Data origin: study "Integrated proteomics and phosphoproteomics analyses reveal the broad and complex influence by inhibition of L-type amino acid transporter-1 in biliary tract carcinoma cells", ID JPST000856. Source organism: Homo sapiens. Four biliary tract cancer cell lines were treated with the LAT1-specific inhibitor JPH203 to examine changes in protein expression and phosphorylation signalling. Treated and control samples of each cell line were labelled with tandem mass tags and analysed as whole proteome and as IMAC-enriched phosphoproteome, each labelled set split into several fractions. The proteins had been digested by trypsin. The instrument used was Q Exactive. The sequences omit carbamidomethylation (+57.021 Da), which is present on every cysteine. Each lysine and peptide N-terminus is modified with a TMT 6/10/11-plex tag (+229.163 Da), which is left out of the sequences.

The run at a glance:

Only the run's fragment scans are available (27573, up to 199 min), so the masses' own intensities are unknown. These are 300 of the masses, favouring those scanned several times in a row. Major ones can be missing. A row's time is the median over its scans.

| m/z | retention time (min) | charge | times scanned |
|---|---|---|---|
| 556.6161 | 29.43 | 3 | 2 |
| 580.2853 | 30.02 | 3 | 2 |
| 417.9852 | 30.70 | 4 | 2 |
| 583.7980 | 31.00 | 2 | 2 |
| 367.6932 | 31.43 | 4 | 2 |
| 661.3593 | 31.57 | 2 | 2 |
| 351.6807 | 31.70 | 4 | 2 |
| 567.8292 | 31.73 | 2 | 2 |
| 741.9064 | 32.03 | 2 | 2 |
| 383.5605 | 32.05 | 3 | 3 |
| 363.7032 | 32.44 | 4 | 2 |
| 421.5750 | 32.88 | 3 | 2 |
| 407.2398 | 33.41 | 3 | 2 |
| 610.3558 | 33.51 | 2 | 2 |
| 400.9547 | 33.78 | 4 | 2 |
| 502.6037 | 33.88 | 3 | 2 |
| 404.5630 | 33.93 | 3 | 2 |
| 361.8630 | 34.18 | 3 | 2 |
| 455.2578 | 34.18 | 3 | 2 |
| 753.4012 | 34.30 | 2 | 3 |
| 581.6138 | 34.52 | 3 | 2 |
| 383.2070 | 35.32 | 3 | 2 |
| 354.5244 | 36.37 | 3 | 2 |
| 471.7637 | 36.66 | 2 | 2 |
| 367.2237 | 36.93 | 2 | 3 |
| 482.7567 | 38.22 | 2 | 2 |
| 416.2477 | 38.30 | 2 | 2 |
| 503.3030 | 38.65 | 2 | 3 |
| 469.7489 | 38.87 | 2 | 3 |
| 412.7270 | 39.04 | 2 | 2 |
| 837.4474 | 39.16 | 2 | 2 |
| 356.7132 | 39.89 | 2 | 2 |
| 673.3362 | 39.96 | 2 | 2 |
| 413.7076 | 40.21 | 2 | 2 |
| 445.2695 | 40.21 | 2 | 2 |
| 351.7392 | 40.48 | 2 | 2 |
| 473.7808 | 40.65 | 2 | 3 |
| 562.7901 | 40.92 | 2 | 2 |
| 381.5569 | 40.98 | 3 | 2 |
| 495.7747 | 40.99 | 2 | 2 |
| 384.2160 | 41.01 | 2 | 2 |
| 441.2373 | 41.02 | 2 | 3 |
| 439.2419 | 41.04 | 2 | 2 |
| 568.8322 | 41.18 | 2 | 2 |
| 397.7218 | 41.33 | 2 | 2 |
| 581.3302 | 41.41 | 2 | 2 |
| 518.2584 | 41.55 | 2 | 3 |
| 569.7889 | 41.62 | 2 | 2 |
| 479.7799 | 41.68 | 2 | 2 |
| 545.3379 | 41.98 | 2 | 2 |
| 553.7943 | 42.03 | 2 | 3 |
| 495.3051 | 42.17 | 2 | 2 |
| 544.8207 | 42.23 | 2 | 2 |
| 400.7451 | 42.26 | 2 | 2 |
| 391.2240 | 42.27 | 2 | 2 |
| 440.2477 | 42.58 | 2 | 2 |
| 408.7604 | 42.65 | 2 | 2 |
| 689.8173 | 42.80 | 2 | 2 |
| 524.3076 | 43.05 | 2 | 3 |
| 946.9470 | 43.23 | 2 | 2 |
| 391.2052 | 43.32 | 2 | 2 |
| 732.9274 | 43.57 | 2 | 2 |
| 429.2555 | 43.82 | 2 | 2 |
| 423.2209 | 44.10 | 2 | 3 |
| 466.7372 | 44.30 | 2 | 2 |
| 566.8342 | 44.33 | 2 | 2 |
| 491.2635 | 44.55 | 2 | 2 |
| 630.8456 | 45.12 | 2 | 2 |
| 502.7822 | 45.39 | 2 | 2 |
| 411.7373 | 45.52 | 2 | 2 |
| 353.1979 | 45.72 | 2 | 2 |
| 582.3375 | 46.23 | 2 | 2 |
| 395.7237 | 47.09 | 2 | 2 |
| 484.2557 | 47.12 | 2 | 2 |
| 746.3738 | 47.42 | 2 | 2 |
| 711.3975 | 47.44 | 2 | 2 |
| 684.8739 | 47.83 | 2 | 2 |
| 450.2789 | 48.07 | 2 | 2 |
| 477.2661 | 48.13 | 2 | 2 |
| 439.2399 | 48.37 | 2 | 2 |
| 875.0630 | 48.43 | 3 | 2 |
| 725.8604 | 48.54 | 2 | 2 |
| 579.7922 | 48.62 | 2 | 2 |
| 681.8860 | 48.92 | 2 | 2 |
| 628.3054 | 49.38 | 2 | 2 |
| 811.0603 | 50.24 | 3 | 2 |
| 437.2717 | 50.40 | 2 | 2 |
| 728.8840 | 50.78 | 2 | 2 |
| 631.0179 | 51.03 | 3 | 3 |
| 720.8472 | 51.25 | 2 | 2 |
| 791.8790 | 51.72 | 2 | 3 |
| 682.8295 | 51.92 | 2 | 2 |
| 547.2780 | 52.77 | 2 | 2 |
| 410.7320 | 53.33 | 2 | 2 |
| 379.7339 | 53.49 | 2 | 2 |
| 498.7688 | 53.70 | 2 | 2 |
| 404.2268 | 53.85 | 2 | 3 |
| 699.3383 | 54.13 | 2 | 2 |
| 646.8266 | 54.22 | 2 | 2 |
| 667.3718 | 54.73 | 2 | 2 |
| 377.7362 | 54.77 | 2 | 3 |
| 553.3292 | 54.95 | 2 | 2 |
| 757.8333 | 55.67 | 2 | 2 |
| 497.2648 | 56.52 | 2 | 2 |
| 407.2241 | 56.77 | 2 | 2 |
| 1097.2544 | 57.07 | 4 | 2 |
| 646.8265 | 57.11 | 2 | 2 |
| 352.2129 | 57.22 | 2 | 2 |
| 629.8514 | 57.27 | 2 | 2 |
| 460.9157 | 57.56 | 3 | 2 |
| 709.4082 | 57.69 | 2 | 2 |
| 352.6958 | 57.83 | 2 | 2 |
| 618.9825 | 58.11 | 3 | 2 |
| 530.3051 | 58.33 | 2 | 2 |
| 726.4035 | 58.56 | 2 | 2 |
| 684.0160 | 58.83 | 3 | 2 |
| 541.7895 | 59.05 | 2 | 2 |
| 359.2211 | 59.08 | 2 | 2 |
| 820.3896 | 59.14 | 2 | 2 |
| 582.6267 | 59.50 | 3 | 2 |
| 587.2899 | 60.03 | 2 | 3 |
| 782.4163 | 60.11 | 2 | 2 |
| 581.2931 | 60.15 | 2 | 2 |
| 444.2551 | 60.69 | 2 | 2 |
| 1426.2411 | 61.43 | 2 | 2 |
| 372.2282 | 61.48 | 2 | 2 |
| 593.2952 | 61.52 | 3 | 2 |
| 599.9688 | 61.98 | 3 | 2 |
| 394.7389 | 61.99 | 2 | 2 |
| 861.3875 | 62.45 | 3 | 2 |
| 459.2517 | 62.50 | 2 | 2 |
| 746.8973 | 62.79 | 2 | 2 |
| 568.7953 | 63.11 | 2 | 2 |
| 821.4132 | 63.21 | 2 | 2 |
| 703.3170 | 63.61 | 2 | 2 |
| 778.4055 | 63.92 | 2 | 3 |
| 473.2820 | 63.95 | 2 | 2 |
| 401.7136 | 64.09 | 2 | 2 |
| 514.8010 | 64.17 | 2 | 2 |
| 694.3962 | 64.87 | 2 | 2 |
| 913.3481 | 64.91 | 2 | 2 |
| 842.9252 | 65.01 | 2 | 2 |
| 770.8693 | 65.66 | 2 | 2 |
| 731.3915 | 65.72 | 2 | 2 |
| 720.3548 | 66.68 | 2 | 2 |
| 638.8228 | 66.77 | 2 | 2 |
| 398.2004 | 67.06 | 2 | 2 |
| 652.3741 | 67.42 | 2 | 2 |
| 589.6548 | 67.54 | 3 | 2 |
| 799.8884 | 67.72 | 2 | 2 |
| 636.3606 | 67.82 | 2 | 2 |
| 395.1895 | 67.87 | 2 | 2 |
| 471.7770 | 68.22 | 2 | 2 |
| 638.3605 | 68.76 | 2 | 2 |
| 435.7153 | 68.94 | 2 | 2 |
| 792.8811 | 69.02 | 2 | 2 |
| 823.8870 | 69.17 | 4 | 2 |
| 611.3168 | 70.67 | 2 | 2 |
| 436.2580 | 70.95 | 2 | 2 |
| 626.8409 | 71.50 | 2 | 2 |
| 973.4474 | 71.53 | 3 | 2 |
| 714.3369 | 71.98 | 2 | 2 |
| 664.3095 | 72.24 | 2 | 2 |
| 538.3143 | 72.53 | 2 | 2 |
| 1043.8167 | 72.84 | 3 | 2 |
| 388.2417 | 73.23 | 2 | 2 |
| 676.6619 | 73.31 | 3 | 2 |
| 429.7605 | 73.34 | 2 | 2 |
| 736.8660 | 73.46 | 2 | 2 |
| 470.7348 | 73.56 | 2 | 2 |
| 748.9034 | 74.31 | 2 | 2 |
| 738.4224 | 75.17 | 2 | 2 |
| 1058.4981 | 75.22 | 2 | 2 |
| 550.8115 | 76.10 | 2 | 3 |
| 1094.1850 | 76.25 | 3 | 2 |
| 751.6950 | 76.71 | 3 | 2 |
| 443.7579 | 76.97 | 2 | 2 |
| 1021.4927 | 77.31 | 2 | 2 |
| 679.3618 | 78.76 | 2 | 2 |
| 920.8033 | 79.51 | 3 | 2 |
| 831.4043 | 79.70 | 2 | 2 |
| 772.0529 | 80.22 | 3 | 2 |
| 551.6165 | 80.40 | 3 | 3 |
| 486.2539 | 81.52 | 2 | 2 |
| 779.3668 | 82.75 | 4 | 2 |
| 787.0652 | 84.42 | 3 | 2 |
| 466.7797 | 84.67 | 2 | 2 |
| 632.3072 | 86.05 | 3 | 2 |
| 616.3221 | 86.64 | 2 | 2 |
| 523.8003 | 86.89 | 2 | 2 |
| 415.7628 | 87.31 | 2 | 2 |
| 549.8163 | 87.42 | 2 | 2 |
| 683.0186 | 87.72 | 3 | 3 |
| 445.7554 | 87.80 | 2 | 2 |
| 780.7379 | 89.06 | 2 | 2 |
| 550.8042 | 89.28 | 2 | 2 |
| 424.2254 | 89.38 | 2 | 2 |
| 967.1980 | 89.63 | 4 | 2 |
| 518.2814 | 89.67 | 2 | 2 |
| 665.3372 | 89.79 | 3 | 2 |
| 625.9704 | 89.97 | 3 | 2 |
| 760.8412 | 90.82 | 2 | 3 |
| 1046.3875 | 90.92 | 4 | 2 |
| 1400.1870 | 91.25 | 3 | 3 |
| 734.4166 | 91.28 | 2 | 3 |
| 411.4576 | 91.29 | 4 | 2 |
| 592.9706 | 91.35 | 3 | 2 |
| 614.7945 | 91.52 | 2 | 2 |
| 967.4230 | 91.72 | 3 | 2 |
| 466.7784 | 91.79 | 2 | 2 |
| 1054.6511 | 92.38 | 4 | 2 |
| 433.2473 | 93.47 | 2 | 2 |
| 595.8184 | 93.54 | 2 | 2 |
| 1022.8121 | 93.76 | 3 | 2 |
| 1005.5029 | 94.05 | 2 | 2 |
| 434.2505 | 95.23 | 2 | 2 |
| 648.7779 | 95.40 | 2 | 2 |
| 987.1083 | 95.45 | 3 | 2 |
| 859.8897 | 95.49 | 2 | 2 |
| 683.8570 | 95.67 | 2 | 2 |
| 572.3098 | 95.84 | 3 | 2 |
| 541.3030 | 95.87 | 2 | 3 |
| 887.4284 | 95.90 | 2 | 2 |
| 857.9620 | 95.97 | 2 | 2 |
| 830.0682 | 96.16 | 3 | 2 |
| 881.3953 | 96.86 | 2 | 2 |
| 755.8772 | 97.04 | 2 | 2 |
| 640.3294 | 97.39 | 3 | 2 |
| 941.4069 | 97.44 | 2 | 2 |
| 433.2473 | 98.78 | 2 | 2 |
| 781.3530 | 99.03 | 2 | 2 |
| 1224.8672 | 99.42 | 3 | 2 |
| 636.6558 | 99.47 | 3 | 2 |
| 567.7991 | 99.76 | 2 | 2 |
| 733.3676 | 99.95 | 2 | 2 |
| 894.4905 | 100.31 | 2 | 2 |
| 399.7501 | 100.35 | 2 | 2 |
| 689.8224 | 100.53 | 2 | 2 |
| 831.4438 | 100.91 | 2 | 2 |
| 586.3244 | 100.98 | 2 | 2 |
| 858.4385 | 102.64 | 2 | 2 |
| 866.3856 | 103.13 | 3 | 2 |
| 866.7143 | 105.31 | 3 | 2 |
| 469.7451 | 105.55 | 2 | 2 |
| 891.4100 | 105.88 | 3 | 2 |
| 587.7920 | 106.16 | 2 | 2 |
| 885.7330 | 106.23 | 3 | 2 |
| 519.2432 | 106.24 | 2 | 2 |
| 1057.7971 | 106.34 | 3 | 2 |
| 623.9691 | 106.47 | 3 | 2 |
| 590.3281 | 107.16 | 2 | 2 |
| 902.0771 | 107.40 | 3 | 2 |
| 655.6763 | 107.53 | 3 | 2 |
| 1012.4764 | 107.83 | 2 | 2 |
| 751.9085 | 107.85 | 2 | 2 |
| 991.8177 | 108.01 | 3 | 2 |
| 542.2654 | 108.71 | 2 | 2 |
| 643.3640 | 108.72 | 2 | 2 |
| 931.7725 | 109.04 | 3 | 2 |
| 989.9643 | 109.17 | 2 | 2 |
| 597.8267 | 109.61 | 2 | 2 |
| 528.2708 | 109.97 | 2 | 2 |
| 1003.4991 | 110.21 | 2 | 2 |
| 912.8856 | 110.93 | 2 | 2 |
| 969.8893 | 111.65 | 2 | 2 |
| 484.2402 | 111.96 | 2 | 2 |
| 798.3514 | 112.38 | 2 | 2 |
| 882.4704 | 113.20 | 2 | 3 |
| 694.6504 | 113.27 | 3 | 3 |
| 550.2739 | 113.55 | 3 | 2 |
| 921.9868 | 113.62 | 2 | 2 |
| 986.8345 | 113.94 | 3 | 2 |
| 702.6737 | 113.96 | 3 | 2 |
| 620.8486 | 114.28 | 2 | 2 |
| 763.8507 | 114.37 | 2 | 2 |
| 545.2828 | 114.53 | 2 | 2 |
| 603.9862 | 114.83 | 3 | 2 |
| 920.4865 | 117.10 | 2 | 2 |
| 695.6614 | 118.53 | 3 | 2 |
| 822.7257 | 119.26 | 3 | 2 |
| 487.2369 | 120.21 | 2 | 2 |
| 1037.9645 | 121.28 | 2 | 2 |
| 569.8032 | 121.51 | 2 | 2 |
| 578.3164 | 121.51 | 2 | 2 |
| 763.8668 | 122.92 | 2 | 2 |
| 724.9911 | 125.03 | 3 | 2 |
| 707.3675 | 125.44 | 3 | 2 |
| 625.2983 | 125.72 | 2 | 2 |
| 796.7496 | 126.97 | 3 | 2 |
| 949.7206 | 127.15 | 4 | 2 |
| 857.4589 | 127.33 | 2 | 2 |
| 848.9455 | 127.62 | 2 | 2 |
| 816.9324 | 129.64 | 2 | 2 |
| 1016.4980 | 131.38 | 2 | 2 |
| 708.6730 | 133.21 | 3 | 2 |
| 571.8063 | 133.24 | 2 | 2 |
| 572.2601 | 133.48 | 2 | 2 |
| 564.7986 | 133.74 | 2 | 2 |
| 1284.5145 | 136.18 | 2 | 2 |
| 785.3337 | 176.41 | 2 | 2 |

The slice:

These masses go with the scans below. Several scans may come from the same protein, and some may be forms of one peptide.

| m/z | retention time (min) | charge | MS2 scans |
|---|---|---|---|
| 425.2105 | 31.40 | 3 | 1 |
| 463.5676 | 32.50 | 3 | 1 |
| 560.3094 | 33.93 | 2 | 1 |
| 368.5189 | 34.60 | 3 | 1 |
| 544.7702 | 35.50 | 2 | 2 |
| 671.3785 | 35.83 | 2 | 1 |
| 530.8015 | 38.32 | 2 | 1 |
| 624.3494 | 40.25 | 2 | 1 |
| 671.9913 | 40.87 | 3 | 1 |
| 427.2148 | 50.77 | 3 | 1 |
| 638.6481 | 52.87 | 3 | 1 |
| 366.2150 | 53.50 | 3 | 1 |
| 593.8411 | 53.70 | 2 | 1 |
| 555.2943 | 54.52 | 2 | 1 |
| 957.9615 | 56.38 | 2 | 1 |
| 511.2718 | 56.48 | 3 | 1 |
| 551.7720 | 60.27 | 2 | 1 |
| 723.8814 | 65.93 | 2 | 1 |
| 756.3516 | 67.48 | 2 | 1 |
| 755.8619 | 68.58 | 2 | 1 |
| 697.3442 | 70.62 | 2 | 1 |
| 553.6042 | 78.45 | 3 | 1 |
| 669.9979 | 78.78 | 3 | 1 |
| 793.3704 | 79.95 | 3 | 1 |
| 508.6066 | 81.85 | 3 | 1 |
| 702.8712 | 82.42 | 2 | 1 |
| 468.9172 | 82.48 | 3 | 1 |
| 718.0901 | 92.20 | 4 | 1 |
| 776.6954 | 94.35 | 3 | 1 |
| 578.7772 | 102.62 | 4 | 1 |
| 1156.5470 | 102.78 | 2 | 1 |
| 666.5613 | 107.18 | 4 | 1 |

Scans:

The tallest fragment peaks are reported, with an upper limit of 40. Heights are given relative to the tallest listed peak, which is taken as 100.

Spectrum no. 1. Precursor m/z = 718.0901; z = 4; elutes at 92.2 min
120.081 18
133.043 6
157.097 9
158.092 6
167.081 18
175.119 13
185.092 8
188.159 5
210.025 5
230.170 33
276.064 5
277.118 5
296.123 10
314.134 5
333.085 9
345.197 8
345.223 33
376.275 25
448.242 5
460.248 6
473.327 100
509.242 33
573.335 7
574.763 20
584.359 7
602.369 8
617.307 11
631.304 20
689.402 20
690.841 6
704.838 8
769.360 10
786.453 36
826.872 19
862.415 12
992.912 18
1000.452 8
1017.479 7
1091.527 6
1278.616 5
Marked peaks: y1 +K = 376.28, y2 +P = 473.33, y3 +E = 602.37, y4 +S = 689.40, y5 +P = 786.45, b1 +D = 345.20, b7 = 1017.48, b7++ = 509.24, b8++ +M = 574.76, b9++ +I = 631.30, b10++ +F = 704.84, b11++ +E = 769.36, b12++ +D = 826.87, b15++ +CGD = 992.91, y3-H2O = 584.36, b7-NH3 = 1000.45, internal-PS-CO = 157.10, internal-PS-H2O = 167.08, internal-PS = 185.09, internal-DC = 276.06, internal-FE = 277.12, internal-PSE-H2O = 296.12, internal-PSE = 314.13, internal-DCG = 333.09, Imm-F = 120.08, Imm-C(cam) = 133.04, intact tag = 230.17
Suggested sequence: DSAQRDDMIFEDCGDVPSEPK (99%)

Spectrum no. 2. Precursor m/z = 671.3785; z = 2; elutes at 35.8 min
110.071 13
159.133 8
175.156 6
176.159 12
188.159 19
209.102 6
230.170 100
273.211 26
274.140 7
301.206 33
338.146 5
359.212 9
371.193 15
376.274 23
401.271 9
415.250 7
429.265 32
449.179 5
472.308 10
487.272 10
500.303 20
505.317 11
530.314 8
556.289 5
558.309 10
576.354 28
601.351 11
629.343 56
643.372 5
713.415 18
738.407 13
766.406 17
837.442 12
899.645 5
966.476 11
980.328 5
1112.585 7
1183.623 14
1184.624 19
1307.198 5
Marked peaks: y1 +K = 376.27, y2 +E = 505.32, y3 +A = 576.35, y4 +H = 713.42, b1 +A = 301.21, b2 +Q = 429.27, b3 +A = 500.30, b4 +E = 629.34, b5 +H = 766.41, b6 +A = 837.44, b7 +E = 966.48, a1 = 273.21, a2 = 401.27, a3 = 472.31, a4 = 601.35, a5 = 738.41, internal-HA = 209.10, internal-AEH = 338.15, Imm-H = 110.07, intact tag = 230.17
Suggested sequence: AQAEHAEK (99%)

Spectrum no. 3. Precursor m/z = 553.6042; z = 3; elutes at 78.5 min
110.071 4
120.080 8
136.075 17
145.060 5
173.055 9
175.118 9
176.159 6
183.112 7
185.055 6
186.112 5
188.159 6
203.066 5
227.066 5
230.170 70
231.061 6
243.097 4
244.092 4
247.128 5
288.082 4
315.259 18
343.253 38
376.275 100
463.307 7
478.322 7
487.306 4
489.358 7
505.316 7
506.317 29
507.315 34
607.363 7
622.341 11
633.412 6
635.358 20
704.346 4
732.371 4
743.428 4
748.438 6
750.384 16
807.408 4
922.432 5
Marked peaks: y1 +K = 376.28, y2 +M = 507.32, y3 +D = 622.34, b1 +I = 343.25, b2 +Y = 506.32, b3 +E = 635.36, b4 +D = 750.38, b5 +G = 807.41, b6 +D = 922.43, b4-H2O = 732.37, a1 = 315.26, a2 = 478.32, a3 = 607.36, internal-DG-CO = 145.06, internal-DG = 173.06, internal-DD-CO = 203.07, internal-DD = 231.06, internal-DGD = 288.08, Imm-Y = 136.08, intact tag = 230.17
Suggested sequence: IYEDGDDDMK (99%)

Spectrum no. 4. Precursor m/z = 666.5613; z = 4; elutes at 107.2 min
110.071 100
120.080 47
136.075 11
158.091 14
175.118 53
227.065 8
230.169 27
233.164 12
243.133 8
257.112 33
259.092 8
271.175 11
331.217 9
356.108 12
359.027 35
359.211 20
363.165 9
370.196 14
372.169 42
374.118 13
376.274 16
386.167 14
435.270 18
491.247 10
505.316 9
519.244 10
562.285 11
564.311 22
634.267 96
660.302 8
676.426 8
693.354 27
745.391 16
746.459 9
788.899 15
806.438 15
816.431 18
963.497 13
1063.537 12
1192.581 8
Marked peaks: y1 +R = 175.12, y3 +FL = 435.27, y4 +E = 564.31, y5 +E = 693.35, y6 +I = 806.44, y9 +GAE = 1063.54, y10 +E = 1192.58, y13++ +DRL = 788.90, b1 +E = 359.21, b2 +C = 519.24, b3 +D = 634.27, b4++ +H = 386.17, y1-NH3 = 158.09, y2-NH3 = 271.18, a1 = 331.22, a2 = 491.25, internal-LE = 243.13, internal-EE = 259.09, Imm-H = 110.07, Imm-F = 120.08, intact tag = 230.17
Suggested sequence: ECDHSNN[+0.9840]DRLEGAEIEEFLR (70%) or ECDHSN[+0.9840]NDRLEGAEIEEFLR (15%)

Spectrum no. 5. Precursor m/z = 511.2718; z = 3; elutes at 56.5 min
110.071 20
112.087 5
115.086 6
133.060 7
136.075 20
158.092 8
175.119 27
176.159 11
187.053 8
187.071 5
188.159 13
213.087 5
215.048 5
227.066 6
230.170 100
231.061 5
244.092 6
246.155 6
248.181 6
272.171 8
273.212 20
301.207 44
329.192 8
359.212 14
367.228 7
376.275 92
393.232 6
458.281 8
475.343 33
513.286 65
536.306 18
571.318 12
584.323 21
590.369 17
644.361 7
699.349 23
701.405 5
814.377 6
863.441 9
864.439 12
Marked peaks: y1 +K = 376.28, y2 +V = 475.34, y3 +D = 590.37, b1 +A = 301.21, b3 +PD = 513.29, b4 +A = 584.32, b5 +D = 699.35, b6 +D = 814.38, y4-NH3 = 701.41, a1 = 273.21, internal-DA = 187.07, internal-PD = 213.09, internal-DD = 231.06, internal-DQ = 244.09, intact tag = 230.17
Suggested sequence: APDADDQDVK (99%)

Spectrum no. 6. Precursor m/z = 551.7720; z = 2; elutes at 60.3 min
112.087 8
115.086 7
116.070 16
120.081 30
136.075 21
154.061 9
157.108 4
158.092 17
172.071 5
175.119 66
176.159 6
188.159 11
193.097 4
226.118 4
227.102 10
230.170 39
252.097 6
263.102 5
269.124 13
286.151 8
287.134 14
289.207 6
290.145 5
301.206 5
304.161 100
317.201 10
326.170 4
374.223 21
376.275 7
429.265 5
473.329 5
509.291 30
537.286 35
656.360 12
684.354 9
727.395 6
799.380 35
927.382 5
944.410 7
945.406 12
Marked peaks: y1 +R = 175.12, y2 +E = 304.16, b1 +S = 317.20, b2 +G = 374.22, b3 +Y = 537.29, b4 +F = 684.35, b5 +D = 799.38, y1-H2O = 157.11, y1-NH3 = 158.09, y2-H2O = 286.15, y2-NH3 = 287.13, a1 = 289.21, a3 = 509.29, a4 = 656.36, internal-FD = 263.10, Imm-R-NH3 = 112.09, Imm-F = 120.08, Imm-Y = 136.08, intact tag = 230.17
Suggested sequence: SGYFDER (99%)

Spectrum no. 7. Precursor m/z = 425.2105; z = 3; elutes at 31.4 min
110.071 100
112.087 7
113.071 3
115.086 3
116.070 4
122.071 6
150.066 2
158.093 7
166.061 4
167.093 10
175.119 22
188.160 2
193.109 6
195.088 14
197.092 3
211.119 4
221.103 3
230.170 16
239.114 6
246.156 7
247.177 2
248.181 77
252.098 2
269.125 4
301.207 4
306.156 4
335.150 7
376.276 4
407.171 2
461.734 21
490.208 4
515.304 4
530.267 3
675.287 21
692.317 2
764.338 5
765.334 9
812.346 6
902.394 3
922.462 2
Marked peaks: nothing assigned
Suggested sequence: no peptide assigned

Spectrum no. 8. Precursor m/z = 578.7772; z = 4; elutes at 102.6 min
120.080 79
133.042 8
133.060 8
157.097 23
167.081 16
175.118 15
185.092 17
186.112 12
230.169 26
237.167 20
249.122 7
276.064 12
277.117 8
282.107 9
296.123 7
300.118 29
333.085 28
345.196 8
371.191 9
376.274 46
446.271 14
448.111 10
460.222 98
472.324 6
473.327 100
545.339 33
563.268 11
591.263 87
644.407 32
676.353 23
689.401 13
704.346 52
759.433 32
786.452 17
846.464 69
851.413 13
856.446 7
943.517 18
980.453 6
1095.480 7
Relative to scan 1, the neutral mass is about 557.25 Da lighter. Recurring here: that scan's b1, y1, y2, y4 and y5. Shifted by that mass: scan 1's b7 to 460.22 (b2 here).
Marked peaks: y1 +K = 376.27, y2 +P = 473.33, y2++ = 237.17, y4 +SE = 689.40, y5 +P = 786.45, b1 +D = 345.20, b2 +D = 460.22, b3 +M = 591.26, b4 +I = 704.35, b5 +F = 851.41, b6 +E = 980.45, b7 +D = 1095.48, a3 = 563.27, a4 = 676.35, internal-PS-CO = 157.10, internal-PS-H2O = 167.08, internal-PS = 185.09, internal-FE-CO = 249.12, internal-DC = 276.06, internal-FE = 277.12, internal-DCG = 333.09, internal-DCGD = 448.11, Imm-F = 120.08, Imm-C(cam) = 133.04, intact tag = 230.17
Suggested sequence: DDMIFEDCGDVPSEPK (99%)

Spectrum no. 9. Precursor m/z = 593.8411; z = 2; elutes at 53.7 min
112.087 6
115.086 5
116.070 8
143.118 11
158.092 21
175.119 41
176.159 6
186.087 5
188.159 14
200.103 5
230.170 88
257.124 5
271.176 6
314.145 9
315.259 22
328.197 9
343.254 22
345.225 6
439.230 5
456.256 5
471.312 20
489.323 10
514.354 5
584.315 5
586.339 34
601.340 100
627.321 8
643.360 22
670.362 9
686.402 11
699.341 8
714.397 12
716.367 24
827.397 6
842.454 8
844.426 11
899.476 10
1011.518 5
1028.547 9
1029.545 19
Marked peaks: y1 +R = 175.12, y3 +GI = 345.23, y6 +GAQ = 601.34, y7 +N[+0.9840] = 716.37, y8 +Q = 844.43, b1 +I = 343.25, b2 +Q = 471.31, b3 +N[+0.9840] = 586.34, b4 +G = 643.36, b5 +A = 714.40, b6 +Q = 842.45, b7 +G = 899.48, y1-NH3 = 158.09, y2-NH3 = 271.18, y3-NH3 = 328.20, y4-NH3 = 456.26, y6-NH3 = 584.32, y7-NH3 = 699.34, y8-NH3 = 827.40, a1 = 315.26, a5 = 686.40, internal-QG = 186.09, internal-AQ = 200.10, internal-GAQ = 257.12, internal-GAQG = 314.15, Imm-R-NH3 = 112.09, intact tag = 230.17
Suggested sequence: IQN[+0.9840]GAQGIR (99%)

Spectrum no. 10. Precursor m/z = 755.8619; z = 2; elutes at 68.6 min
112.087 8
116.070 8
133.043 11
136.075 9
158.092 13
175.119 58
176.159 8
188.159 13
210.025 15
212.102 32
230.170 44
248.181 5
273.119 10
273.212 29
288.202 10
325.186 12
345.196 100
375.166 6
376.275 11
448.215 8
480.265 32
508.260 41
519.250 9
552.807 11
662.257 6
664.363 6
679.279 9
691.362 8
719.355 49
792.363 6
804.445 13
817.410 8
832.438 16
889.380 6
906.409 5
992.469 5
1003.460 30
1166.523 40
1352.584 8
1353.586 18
Marked peaks: y1 +R = 175.12, y4 +GTD = 448.22, y5 +A = 519.25, y6 +C = 679.28, y7 +I = 792.36, y8 +N = 906.41, y9 +P = 1003.46, y10 +Y = 1166.52, b1 +D = 345.20, b2 +Y = 508.26, b4 +PN = 719.36, b5 +I = 832.44, b6 +C = 992.47, y1-NH3 = 158.09, y2-NH3 = 273.12, y6-NH3 = 662.26, y8-NH3 = 889.38, a2 = 480.27, a4 = 691.36, a5 = 804.45, internal-PN = 212.10, internal-PNI = 325.19, internal-YPN = 375.17, Imm-R-NH3 = 112.09, Imm-C(cam) = 133.04, Imm-Y = 136.08, intact tag = 230.17
Suggested sequence: DYPNICAGTDR (99%)

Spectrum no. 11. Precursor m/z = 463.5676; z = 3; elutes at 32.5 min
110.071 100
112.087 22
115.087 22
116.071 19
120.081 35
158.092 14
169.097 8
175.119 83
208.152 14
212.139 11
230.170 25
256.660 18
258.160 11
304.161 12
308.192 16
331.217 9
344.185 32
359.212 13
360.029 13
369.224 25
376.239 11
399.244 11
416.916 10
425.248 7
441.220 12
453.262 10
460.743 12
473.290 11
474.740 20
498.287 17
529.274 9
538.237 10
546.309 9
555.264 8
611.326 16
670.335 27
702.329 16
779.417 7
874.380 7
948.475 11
Marked peaks: y1 +R = 175.12, y2 +E = 304.16, y3 +H = 441.22, y4 +N = 555.26, y5 +F = 702.33, y7 +GD = 874.38, b1 +E = 359.21, b2++ +R = 258.16, b4++ +GD = 344.19, b6 +FN = 948.48, b6++ = 474.74, y1-NH3 = 158.09, y4-NH3 = 538.24, b2-NH3 = 498.29, b4-NH3 = 670.34, a1 = 331.22, Imm-H = 110.07, Imm-R-NH3 = 112.09, Imm-F = 120.08, intact tag = 230.17
Suggested sequence: ERGDFNHER (99%)

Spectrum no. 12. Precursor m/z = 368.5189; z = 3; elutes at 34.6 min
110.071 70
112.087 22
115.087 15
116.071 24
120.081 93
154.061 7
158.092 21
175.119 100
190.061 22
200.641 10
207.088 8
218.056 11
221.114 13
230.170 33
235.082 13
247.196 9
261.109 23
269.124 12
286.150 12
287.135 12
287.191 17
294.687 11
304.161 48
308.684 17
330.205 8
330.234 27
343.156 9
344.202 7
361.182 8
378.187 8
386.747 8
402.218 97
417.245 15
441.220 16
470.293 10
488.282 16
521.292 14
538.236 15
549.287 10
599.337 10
Relative to scan 11, the neutral mass is about 285.15 Da lighter. Shared peaks include scan 11's y1, y2 and y3.
Marked peaks: y1 +R = 175.12, y2 +E = 304.16, y3 +H = 441.22, y3++ = 221.11, b1 +G = 287.19, b2 +D = 402.22, b3 +F = 549.29, y1-NH3 = 158.09, y2-H2O = 286.15, y2-NH3 = 287.14, y4-NH3 = 538.24, y5-NH3++ = 343.16, a3 = 521.29, Imm-H = 110.07, Imm-R-NH3 = 112.09, Imm-F = 120.08, intact tag = 230.17
Suggested sequence: GDFNHER (99%)

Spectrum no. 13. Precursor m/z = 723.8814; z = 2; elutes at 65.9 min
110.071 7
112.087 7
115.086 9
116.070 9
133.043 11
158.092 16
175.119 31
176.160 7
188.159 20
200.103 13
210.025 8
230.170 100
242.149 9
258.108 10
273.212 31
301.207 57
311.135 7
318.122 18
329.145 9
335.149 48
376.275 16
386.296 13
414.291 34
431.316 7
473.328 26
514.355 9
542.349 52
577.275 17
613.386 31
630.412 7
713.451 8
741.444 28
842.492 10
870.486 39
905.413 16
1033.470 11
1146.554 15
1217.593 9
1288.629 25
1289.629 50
Marked peaks: y1 +R = 175.12, y2 +C = 335.15, y4 +IE = 577.28, y7 +AQE = 905.41, y8 +Q = 1033.47, y9 +L = 1146.55, b1 +A = 301.21, b2 +L = 414.29, b3 +Q = 542.35, b4 +A = 613.39, b5 +Q = 741.44, b6 +E = 870.49, y1-NH3 = 158.09, y2-NH3 = 318.12, a1 = 273.21, a2 = 386.30, a3 = 514.36, a5 = 713.45, a6 = 842.49, internal-QA = 200.10, internal-LQ = 242.15, internal-QE = 258.11, internal-AQE-H2O = 311.14, internal-AQE = 329.15, Imm-R-NH3 = 112.09, Imm-C(cam) = 133.04, intact tag = 230.17
Suggested sequence: ALQAQEIECR (99%)

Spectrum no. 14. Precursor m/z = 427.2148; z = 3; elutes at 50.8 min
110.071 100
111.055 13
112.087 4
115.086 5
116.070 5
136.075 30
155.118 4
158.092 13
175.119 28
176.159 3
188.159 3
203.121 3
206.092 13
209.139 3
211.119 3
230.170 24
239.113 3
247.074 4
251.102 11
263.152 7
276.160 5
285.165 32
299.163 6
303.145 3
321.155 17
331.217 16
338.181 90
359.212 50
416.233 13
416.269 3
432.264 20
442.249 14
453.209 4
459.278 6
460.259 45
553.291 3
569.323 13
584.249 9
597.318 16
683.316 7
Marked peaks: y1 +R = 175.12, y2 +Y = 338.18, y3 +D = 453.21, y4 +M = 584.25, y5 +V = 683.32, b1 +E = 359.21, b2 +T = 460.26, b3 +H = 597.32, b3++ = 299.16, y1-NH3 = 158.09, y2-NH3 = 321.16, b2-H2O = 442.25, a1 = 331.22, a2 = 432.26, a3 = 569.32, internal-TH-CO = 211.12, internal-TH = 239.11, internal-MD = 247.07, Imm-H = 110.07, Imm-R-NH3 = 112.09, Imm-Y = 136.08, intact tag = 230.17
Suggested sequence: ETHVMDYR (99%)

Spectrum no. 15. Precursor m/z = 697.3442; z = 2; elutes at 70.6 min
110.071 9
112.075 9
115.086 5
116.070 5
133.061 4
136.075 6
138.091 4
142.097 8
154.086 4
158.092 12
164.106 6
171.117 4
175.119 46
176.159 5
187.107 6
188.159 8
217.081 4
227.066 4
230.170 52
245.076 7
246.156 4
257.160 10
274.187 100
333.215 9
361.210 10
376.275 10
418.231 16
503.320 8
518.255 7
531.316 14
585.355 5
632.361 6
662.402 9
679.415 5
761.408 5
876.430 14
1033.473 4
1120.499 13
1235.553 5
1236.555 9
Marked peaks: y1 +R = 175.12, y2 +V = 274.19, y4 +ED = 518.26, y9 = 1033.47, b1 +M = 361.21, b2 +G = 418.23, b3 +L = 531.32, b4 +T = 632.36, b5 +E = 761.41, b6 +D = 876.43, b8 +ED = 1120.50, y1-NH3 = 158.09, y2-NH3 = 257.16, a1 = 333.22, a3 = 503.32, internal-ED-CO = 217.08, internal-ED-H2O = 227.07, internal-ED = 245.08, intact tag = 230.17
Suggested sequence: MGLTEDEDVR (99%)

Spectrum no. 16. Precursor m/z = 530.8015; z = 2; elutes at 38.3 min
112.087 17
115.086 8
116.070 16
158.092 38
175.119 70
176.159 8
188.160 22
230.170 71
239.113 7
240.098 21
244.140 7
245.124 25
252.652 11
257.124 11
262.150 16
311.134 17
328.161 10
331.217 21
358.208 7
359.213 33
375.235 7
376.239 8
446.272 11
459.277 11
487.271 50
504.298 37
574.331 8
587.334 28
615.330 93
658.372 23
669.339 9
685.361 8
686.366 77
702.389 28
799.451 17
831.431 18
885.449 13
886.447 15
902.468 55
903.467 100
Marked peaks: y1 +R = 175.12, y2 +S = 262.15, y3 +L = 375.24, y4 +A = 446.27, y5 +Q = 574.33, y6 +Q = 702.39, b1 +E = 359.21, b2 +Q = 487.27, b3 +Q = 615.33, b4 +A = 686.37, b5 +L = 799.45, y1-NH3 = 158.09, y2-H2O = 244.14, y2-NH3 = 245.12, y3-NH3 = 358.21, y6-NH3 = 685.36, b4-NH3 = 669.34, a1 = 331.22, a2 = 459.28, a3 = 587.33, a4 = 658.37, internal-QQ = 257.12, internal-QQA = 328.16, Imm-R-NH3 = 112.09, intact tag = 230.17
Suggested sequence: EQQALSR (99%)

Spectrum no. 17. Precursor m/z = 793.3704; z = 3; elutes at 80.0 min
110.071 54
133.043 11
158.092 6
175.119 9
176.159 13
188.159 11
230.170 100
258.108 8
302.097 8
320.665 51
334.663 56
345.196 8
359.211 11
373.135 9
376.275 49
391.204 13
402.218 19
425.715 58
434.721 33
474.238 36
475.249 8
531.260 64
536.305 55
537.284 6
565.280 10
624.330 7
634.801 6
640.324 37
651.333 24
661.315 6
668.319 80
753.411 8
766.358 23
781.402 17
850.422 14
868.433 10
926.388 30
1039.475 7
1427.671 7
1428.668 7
Marked peaks: nothing assigned
Suggested sequence: none found

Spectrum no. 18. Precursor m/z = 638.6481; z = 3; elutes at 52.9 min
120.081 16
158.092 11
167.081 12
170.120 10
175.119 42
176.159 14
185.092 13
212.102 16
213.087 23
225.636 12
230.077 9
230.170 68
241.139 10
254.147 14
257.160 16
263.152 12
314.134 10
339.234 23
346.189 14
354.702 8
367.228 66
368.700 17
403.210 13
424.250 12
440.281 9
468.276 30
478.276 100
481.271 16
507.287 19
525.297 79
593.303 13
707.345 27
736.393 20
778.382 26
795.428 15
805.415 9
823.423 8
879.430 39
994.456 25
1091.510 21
Marked peaks: y1 +R = 175.12, y4 +GFV = 478.28, y5 +D = 593.30, y6 +N = 707.35, y7 +A = 778.38, y8 +T = 879.43, y9 +D = 994.46, y10 +P = 1091.51, b1 +H = 367.23, b2 +T = 468.28, b3 +G = 525.30, b3++ = 263.15, b5 +PN = 736.39, b5++ = 368.70, b6 +S = 823.42, y1-NH3 = 158.09, y2-NH3 = 257.16, b2-H2O++ = 225.64, b3-H2O = 507.29, b3-H2O++ = 254.15, b6-H2O = 805.42, b6-H2O++ = 403.21, a1 = 339.23, a2 = 440.28, a6 = 795.43, internal-SP-H2O = 167.08, internal-SP = 185.09, internal-PN = 212.10, internal-PD = 213.09, internal-ND = 230.08, internal-PDT = 314.13, Imm-F = 120.08, intact tag = 230.17
Suggested sequence: HTGPNSPDTANDGFVR (99%)

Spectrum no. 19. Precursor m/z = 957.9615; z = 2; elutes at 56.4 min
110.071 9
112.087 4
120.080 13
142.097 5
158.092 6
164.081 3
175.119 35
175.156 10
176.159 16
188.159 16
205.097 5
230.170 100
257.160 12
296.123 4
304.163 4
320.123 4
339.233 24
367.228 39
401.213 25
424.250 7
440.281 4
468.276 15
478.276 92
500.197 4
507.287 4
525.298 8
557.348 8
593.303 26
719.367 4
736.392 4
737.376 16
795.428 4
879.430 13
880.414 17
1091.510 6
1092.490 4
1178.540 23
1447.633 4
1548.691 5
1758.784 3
Relative to scan 18, the neutral mass is about 0.99 Da heavier. The peaks in common include scan 18's b1, b2, b3, y1, y4, y5, y8 and y10. Shifted by that mass: scan 18's b5 to 737.38.
Marked peaks: y1 +R = 175.12, y4 +GFV = 478.28, y5 +D = 593.30, y8 +TAN = 879.43, y10 +PD = 1091.51, y11 +S = 1178.54, y14 +GPN[+0.9840] = 1447.63, y15 +T = 1548.69, b1 +H = 367.23, b2 +T = 468.28, b3 +G = 525.30, b5 +PN[+0.9840] = 737.38, y1-NH3 = 158.09, y2-NH3 = 257.16, b3-H2O = 507.29, b5-H2O = 719.37, a1 = 339.23, a2 = 440.28, internal-GF = 205.10, internal-GFV = 304.16, internal-DGF = 320.12, Imm-H = 110.07, Imm-R-NH3 = 112.09, Imm-F = 120.08, intact tag = 230.17
Suggested sequence: HTGPN[+0.9840]SPDTANDGFVR (98%)

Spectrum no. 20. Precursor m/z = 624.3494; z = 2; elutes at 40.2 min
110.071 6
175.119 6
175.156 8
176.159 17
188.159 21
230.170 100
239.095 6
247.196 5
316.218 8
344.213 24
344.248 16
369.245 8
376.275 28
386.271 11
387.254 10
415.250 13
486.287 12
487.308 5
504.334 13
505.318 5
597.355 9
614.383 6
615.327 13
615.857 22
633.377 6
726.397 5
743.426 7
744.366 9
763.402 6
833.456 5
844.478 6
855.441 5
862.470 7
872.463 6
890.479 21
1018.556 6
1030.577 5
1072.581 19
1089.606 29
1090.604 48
Marked peaks: y1 +K = 376.28, y2 +Q = 504.33, y3 +E = 633.38, y5 +AE = 833.46, b1 +N = 344.21, b2 +A = 415.25, b3 +A = 486.29, b4 +E = 615.33, b5 +E = 744.37, y2-NH3 = 487.31, a1 = 316.22, a2 = 387.25, intact tag = 230.17
Suggested sequence: NAAEEQK (90%)

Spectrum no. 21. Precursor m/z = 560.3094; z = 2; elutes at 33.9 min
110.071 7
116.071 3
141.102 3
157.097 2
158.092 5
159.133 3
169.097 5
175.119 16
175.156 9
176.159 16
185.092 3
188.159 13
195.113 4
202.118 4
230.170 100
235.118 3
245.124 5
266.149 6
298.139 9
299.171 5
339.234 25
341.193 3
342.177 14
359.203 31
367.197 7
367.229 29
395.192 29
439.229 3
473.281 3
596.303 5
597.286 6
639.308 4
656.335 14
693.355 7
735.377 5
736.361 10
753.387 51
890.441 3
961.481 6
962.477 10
Marked peaks: y1 +R = 175.12, y3 +PS = 359.20, y6 +PAE = 656.34, y7 +P = 753.39, b1 +H = 367.23, y1-NH3 = 158.09, y2-NH3 = 245.12, y3-H2O = 341.19, y3-NH3 = 342.18, y6-NH3 = 639.31, y7-H2O = 735.38, y7-NH3 = 736.36, a1 = 339.23, internal-PA-CO = 141.10, internal-PS-CO = 157.10, internal-PA = 169.10, internal-PS = 185.09, internal-PP = 195.11, internal-PPA = 266.15, internal-PAE = 298.14, internal-PPAE = 395.19, Imm-H = 110.07, intact tag = 230.17
Suggested sequence: HPPAEPSR (99%)

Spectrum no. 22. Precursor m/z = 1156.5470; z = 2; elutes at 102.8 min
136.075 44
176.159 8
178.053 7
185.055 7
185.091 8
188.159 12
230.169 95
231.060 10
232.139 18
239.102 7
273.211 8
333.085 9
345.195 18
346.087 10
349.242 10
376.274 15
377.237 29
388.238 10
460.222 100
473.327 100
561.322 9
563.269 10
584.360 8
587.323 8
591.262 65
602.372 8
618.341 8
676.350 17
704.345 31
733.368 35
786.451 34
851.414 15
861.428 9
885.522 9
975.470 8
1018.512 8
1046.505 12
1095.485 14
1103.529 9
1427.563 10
The same neutral mass as scan 8, at another charge and at about the same time. The peaks in common include scan 8's b2, b3, b4, b5, b7, y1, y2 and y5.
Marked peaks: y1 +K = 376.27, y2 +P = 473.33, y3 +E = 602.37, y5 +PS = 786.45, y6 +V = 885.52, b1 +D = 345.20, b2 +D = 460.22, b3 +M = 591.26, b4 +I = 704.35, b5 +F = 851.41, b7 +ED = 1095.49, b10 +CGD = 1427.56, y3-H2O = 584.36, a3 = 563.27, a4 = 676.35, internal-PS = 185.09, internal-DCG = 333.09, intact tag = 230.17
Suggested sequence: DDMIFEDCGDVPSEPK (99%)

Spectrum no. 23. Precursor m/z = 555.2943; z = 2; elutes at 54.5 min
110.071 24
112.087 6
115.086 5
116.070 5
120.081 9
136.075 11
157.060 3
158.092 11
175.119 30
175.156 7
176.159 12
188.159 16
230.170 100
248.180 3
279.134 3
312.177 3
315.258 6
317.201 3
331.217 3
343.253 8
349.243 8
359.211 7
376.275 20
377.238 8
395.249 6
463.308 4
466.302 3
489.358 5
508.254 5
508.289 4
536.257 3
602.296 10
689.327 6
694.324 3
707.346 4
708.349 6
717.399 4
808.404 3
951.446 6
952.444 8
Marked peaks: y1 +R = 175.12, y4 +SFV = 508.29, b1 +E = 359.21, b4 +AGN[+0.9840] = 602.30, b5 +S = 689.33, y1-NH3 = 158.09, a1 = 331.22, Imm-R-NH3 = 112.09, Imm-F = 120.08, intact tag = 230.17
Suggested sequence: EAGN[+0.9840]SFVR (80%)

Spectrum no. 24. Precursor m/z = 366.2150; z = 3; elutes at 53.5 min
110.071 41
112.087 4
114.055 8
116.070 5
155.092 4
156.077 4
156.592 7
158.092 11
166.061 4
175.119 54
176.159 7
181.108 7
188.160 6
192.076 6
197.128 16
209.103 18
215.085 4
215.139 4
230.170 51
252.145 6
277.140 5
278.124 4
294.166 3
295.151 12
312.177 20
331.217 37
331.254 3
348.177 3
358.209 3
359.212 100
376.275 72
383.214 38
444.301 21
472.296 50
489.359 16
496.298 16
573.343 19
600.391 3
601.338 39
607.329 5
Marked peaks: y1 +R = 175.12, y2 +H = 312.18, y2++ = 156.59, y3 +A = 383.21, y4 +L = 496.30, b1 +E = 359.21, b2 +L = 472.30, b3 +E = 601.34, y1-NH3 = 158.09, y2-H2O = 294.17, y2-NH3 = 295.15, y5-H2O = 607.33, a1 = 331.22, a2 = 444.30, a3 = 573.34, internal-AH-CO = 181.11, internal-AH = 209.10, Imm-H = 110.07, Imm-R-NH3 = 112.09, intact tag = 230.17
Suggested sequence: ELELAHR (99%)

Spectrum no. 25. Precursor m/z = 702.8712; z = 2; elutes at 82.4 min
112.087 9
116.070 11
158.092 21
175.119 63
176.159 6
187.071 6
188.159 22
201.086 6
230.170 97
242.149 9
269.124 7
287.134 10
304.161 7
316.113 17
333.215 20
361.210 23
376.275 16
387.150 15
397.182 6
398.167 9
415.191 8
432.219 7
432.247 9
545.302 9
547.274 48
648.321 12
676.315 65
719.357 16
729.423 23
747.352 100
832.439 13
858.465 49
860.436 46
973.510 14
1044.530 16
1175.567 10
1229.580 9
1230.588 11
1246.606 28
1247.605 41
Marked peaks: y1 +R = 175.12, y2 +E = 304.16, y3 +Q = 432.22, y4 +L = 545.30, y6 +AI = 729.42, y7 +E = 858.47, y9 +AD = 1044.53, b1 +M = 361.21, b2 +A = 432.25, b3 +D = 547.27, b4 +E = 676.32, b5 +A = 747.35, b6 +I = 860.44, y1-NH3 = 158.09, y2-NH3 = 287.13, y3-NH3 = 415.19, a1 = 333.22, a4 = 648.32, a5 = 719.36, a6 = 832.44, internal-AD = 187.07, internal-EA = 201.09, internal-LQ = 242.15, internal-ADE = 316.11, internal-ADEA = 387.15, Imm-R-NH3 = 112.09, intact tag = 230.17
Suggested sequence: MADEAILQER (99%)

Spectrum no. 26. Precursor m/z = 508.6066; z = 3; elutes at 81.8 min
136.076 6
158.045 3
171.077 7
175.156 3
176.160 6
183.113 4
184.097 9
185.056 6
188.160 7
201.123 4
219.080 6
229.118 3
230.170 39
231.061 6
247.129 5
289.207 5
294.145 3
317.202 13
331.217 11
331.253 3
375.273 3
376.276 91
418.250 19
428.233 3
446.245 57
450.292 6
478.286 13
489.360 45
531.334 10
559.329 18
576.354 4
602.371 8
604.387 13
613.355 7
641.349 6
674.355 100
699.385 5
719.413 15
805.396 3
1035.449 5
Marked peaks: y1 +K = 376.28, y2 +I = 489.36, y3 +D = 604.39, y4 +N[+0.9840] = 719.41, b1 +S = 317.20, b2 +E = 446.25, b3 +I = 559.33, b4 +D = 674.36, b5 +M = 805.40, b7 +N[+0.9840]D = 1035.45, b2-H2O = 428.23, a1 = 289.21, a2 = 418.25, a3 = 531.33, internal-ID-CO = 201.12, internal-ID = 229.12, internal-N[+0.9840]D = 231.06, intact tag = 230.17
Suggested sequence: SEIDMN[+0.9840]DIK (99%)

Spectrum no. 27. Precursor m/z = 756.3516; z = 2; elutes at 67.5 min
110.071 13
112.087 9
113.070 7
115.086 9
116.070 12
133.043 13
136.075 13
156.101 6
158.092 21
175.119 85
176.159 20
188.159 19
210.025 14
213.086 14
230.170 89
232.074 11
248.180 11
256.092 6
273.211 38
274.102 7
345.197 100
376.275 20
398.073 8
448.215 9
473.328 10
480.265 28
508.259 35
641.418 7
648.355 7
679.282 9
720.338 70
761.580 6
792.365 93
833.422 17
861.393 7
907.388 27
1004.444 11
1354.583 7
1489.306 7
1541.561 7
Relative to scan 10, this peptide measures about 0.98 Da heavier. Shared peaks include scan 10's b1, b2, y1, y4, y6 and y7. Shifted by that mass: that scan's b4 to 720.34, b5 to 833.42, y8 to 907.39, y9 to 1004.44.
Marked peaks: y1 +R = 175.12, y4 +GTD = 448.22, y6 +CA = 679.28, y7 +I = 792.37, y8 +N[+0.9840] = 907.39, y9 +P = 1004.44, b1 +D = 345.20, b2 +Y = 508.26, b4 +PN[+0.9840] = 720.34, b5 +I = 833.42, y1-NH3 = 158.09, a2 = 480.27, internal-PN[+0.9840] = 213.09, internal-CA = 232.07, internal-GTD-H2O = 256.09, internal-GTD = 274.10, Imm-R-NH3 = 112.09, Imm-C(cam) = 133.04, Imm-Y = 136.08, intact tag = 230.17
Suggested sequence: DYPN[+0.9840]ICAGTDR (99%)

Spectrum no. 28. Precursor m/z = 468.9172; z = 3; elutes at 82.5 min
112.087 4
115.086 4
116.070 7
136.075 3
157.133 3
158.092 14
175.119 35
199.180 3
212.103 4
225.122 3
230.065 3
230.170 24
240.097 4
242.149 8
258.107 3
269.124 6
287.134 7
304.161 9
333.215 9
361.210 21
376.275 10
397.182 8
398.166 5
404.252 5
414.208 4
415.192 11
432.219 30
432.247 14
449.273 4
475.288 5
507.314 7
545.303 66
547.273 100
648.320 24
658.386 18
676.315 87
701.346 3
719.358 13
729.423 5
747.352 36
Same neutral mass as scan 25, in a different charge state and at about the same time. Recurring here: scan 25's b3, b4, b5, y1, y2, y3, y4 and y6.
Marked peaks: y1 +R = 175.12, y2 +E = 304.16, y3 +Q = 432.22, y4 +L = 545.30, y5 +I = 658.39, y6 +A = 729.42, b1 +M = 361.21, b2 +A = 432.25, b3 +D = 547.27, b4 +E = 676.32, b5 +A = 747.35, y1-NH3 = 158.09, y2-NH3 = 287.13, y3-H2O = 414.21, y3-NH3 = 415.19, a1 = 333.22, a2 = 404.25, a4 = 648.32, a5 = 719.36, internal-QE-H2O = 240.10, internal-LQ = 242.15, internal-QE = 258.11, Imm-R-NH3 = 112.09, intact tag = 230.17
Suggested sequence: MADEAILQER (99%)

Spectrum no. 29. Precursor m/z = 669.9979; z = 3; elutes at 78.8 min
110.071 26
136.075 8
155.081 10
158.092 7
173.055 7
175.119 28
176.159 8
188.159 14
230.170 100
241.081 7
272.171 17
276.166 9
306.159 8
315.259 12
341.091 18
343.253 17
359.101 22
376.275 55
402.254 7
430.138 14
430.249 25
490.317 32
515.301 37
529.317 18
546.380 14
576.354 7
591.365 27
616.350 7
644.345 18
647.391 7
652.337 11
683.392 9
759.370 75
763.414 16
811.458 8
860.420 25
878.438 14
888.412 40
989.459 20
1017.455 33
Marked peaks: y1 +K = 376.28, y2 +N = 490.32, y3 +T = 591.37, y5 +GD = 763.41, y6 +D = 878.44, b1 +L = 343.25, b3 +GD = 515.30, b4 +E = 644.35, b5 +D = 759.37, b6 +E = 888.41, b7 +E = 1017.46, a1 = 315.26, a4 = 616.35, a6 = 860.42, a7 = 989.46, internal-GD = 173.06, intact tag = 230.17
Suggested sequence: LGDEDEEIDGDTNK (99%)

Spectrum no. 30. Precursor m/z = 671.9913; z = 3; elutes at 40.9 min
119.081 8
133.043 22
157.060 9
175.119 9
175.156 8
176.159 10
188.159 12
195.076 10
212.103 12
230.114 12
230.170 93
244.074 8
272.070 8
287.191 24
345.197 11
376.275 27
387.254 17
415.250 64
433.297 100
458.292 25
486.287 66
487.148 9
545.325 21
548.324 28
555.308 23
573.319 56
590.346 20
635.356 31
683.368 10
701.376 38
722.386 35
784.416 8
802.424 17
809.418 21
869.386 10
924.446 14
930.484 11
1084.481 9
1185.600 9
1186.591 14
Marked peaks: y1 +K = 376.28, y2 +G = 433.30, y3 +D = 548.32, y4 +S = 635.36, y5 +S = 722.39, y6 +S = 809.42, y7 +N[+0.9840] = 924.45, y8 +C = 1084.48, b1 +G = 287.19, b2 +Q = 415.25, b3 +A = 486.29, b4 +S = 573.32, b5 +Q = 701.38, b6 +T = 802.42, b7 +Q = 930.48, b4-H2O = 555.31, b5-H2O = 683.37, b6-H2O = 784.42, a2 = 387.25, a3 = 458.29, a4 = 545.33, internal-QT-H2O = 212.10, internal-QT = 230.11, Imm-C(cam) = 133.04, intact tag = 230.17
Suggested sequence: GQASQTQCN[+0.9840]SSSDGK (90%)

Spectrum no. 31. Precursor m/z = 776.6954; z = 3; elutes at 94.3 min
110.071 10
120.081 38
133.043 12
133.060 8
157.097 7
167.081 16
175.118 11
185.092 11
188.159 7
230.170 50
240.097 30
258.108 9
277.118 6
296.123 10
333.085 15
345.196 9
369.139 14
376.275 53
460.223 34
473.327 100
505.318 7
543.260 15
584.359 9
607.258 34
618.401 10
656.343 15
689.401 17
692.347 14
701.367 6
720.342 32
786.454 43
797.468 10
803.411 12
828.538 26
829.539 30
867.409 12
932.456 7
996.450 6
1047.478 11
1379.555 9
Compared with scan 8, the neutral mass is about 15.98 Da heavier. Shared peaks include that scan's b1, b2, y1, y2, y4 and y5. Shifted by that mass: that scan's b3 to 607.26, b4 to 720.34, b5 to 867.41, b6 to 996.45.
Marked peaks: y1 +K = 376.28, y2 +P = 473.33, y4 +SE = 689.40, y5 +P = 786.45, b1 +D = 345.20, b2 +D = 460.22, b3 +M[+15.9949] = 607.26, b4 +I = 720.34, b5 +F = 867.41, b6 +E = 996.45, y3-H2O = 584.36, b3-CH4SO = 543.26, b4-CH4SO = 656.34, b5-CH4SO = 803.41, b6-CH4SO = 932.46, b7-CH4SO = 1047.48, b10-CH4SO = 1379.56, a4 = 692.35, internal-PS-CO = 157.10, internal-PS-H2O = 167.08, internal-PS = 185.09, internal-FE = 277.12, internal-DCG = 333.09, Imm-F = 120.08, Imm-C(cam) = 133.04, intact tag = 230.17
Suggested sequence: DDM[+15.9949]IFEDCGDVPSEPK (99%)

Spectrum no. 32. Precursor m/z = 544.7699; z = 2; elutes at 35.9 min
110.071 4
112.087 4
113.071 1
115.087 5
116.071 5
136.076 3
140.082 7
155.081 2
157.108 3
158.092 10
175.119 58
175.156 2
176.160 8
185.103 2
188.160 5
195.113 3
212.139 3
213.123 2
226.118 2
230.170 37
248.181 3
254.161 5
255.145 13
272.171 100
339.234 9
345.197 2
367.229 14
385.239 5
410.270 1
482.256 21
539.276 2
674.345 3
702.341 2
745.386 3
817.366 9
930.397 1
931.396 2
Marked peaks: y1 +R = 175.12, y2 +P = 272.17, b1 +H = 367.23, b2 +N[+0.9840] = 482.26, b3 +G = 539.28, b4 +Y = 702.34, b5 +D = 817.37, y1-H2O = 157.11, y1-NH3 = 158.09, y2-H2O = 254.16, y2-NH3 = 255.15, a1 = 339.23, a4 = 674.35, Imm-H = 110.07, Imm-R-NH3 = 112.09, Imm-Y = 136.08, intact tag = 230.17
Suggested sequence: HN[+0.9840]GYDPR (99%)

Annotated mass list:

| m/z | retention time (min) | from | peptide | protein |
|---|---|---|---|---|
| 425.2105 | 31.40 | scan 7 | not assigned | - |
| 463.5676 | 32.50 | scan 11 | ERGDFNHER | ATP1B1 |
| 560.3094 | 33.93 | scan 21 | HPPAEPSR | COLGALT1 |
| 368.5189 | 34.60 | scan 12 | GDFNHER | ATP1B1 |
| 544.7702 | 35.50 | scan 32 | HN[+0.9840]GYDPR | CKMT1A (or a close relative) |
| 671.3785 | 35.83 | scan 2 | AQAEHAEK | BRD4 |
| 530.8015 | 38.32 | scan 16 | EQQALSR | COLGALT1 |
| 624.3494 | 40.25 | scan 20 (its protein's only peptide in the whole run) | NAAEEQK | PRKRIP1 (rests on one peptide) |
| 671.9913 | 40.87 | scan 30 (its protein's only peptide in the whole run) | GQASQTQCN[+0.9840]SSSDGK | GRHL2 (rests on one peptide) |
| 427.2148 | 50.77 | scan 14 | ETHVMDYR | PSME2 |
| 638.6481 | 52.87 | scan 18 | HTGPNSPDTANDGFVR | HNRNPH1 (or a close relative) |
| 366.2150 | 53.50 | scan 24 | ELELAHR | CTR9 |
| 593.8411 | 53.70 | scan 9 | IQN[+0.9840]GAQGIR | HNRNPH1 |
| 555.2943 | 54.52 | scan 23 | EAGN[+0.9840]SFVR (uncertain) | PLCD3, if the peptide is right |
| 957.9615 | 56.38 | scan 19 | HTGPN[+0.9840]SPDTANDGFVR | HNRNPH1 (or a close relative) |
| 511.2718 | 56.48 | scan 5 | APDADDQDVK | ZNF830 |
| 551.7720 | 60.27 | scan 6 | SGYFDER | CKMT1A |
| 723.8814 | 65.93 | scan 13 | ALQAQEIECR | COLGALT1 |
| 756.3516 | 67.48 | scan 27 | DYPN[+0.9840]ICAGTDR | UPP1 |
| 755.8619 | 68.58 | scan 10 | DYPNICAGTDR | UPP1 |
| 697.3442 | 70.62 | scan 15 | MGLTEDEDVR | PLCD3 |
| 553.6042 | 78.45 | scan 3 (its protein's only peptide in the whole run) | IYEDGDDDMK | CACYBP (rests on one peptide) |
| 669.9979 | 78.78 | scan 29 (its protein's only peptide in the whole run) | LGDEDEEIDGDTNK | POLA1 (rests on one peptide) |
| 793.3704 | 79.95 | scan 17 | not assigned | - |
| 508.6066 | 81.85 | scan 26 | SEIDMN[+0.9840]DIK | ANXA1 |
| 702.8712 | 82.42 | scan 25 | MADEAILQER | NCOA5 |
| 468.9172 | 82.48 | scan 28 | MADEAILQER | NCOA5 |
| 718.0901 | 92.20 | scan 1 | DSAQRDDMIFEDCGDVPSEPK | ATP1B1 |
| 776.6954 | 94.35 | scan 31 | DDM[+15.9949]IFEDCGDVPSEPK | ATP1B1 |
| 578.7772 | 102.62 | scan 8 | DDMIFEDCGDVPSEPK | ATP1B1 |
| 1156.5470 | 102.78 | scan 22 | DDMIFEDCGDVPSEPK | ATP1B1 |
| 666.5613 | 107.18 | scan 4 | ECDHSNN[+0.9840]DRLEGAEIEEFLR (uncertain) | PLCD3 |

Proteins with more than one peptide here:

- Scans 1, 8, 11, 12, 22 and 31: 4 peptides of Sodium/potassium-transporting ATPase subunit beta-1 (ATP1B1, P05026). These scans cover residues 114-143 of its 303 residues.
- Scans 4 and 15: 2 peptides of 1-phosphatidylinositol 4,5-bisphosphate phosphodiesterase delta-3 (PLCD3, Q8N3E9). These scans cover residues 54-63 and 229-248 of its 789 residues. Scan 23 may belong here too.
- Scans 6 and 32: 2 peptides of Creatine kinase U-type, mitochondrial (CKMT1A, P12532). These scans cover residues 130-136 and 151-157 of its 417 residues. 1 of the peptides could also come from a close relative.
- Scans 9, 18 and 19: 2 peptides of Heterogeneous nuclear ribonucleoprotein H (HNRNPH1, P31943). These scans cover residues 36-44 and 99-114 of its 449 residues. 1 of the peptides could also come from a close relative.
- Scans 13, 16 and 21: 3 peptides of Procollagen galactosyltransferase 1 (COLGALT1, Q8NBJ5). These scans cover residues 319-326, 361-370 and 596-602 of its 622 residues.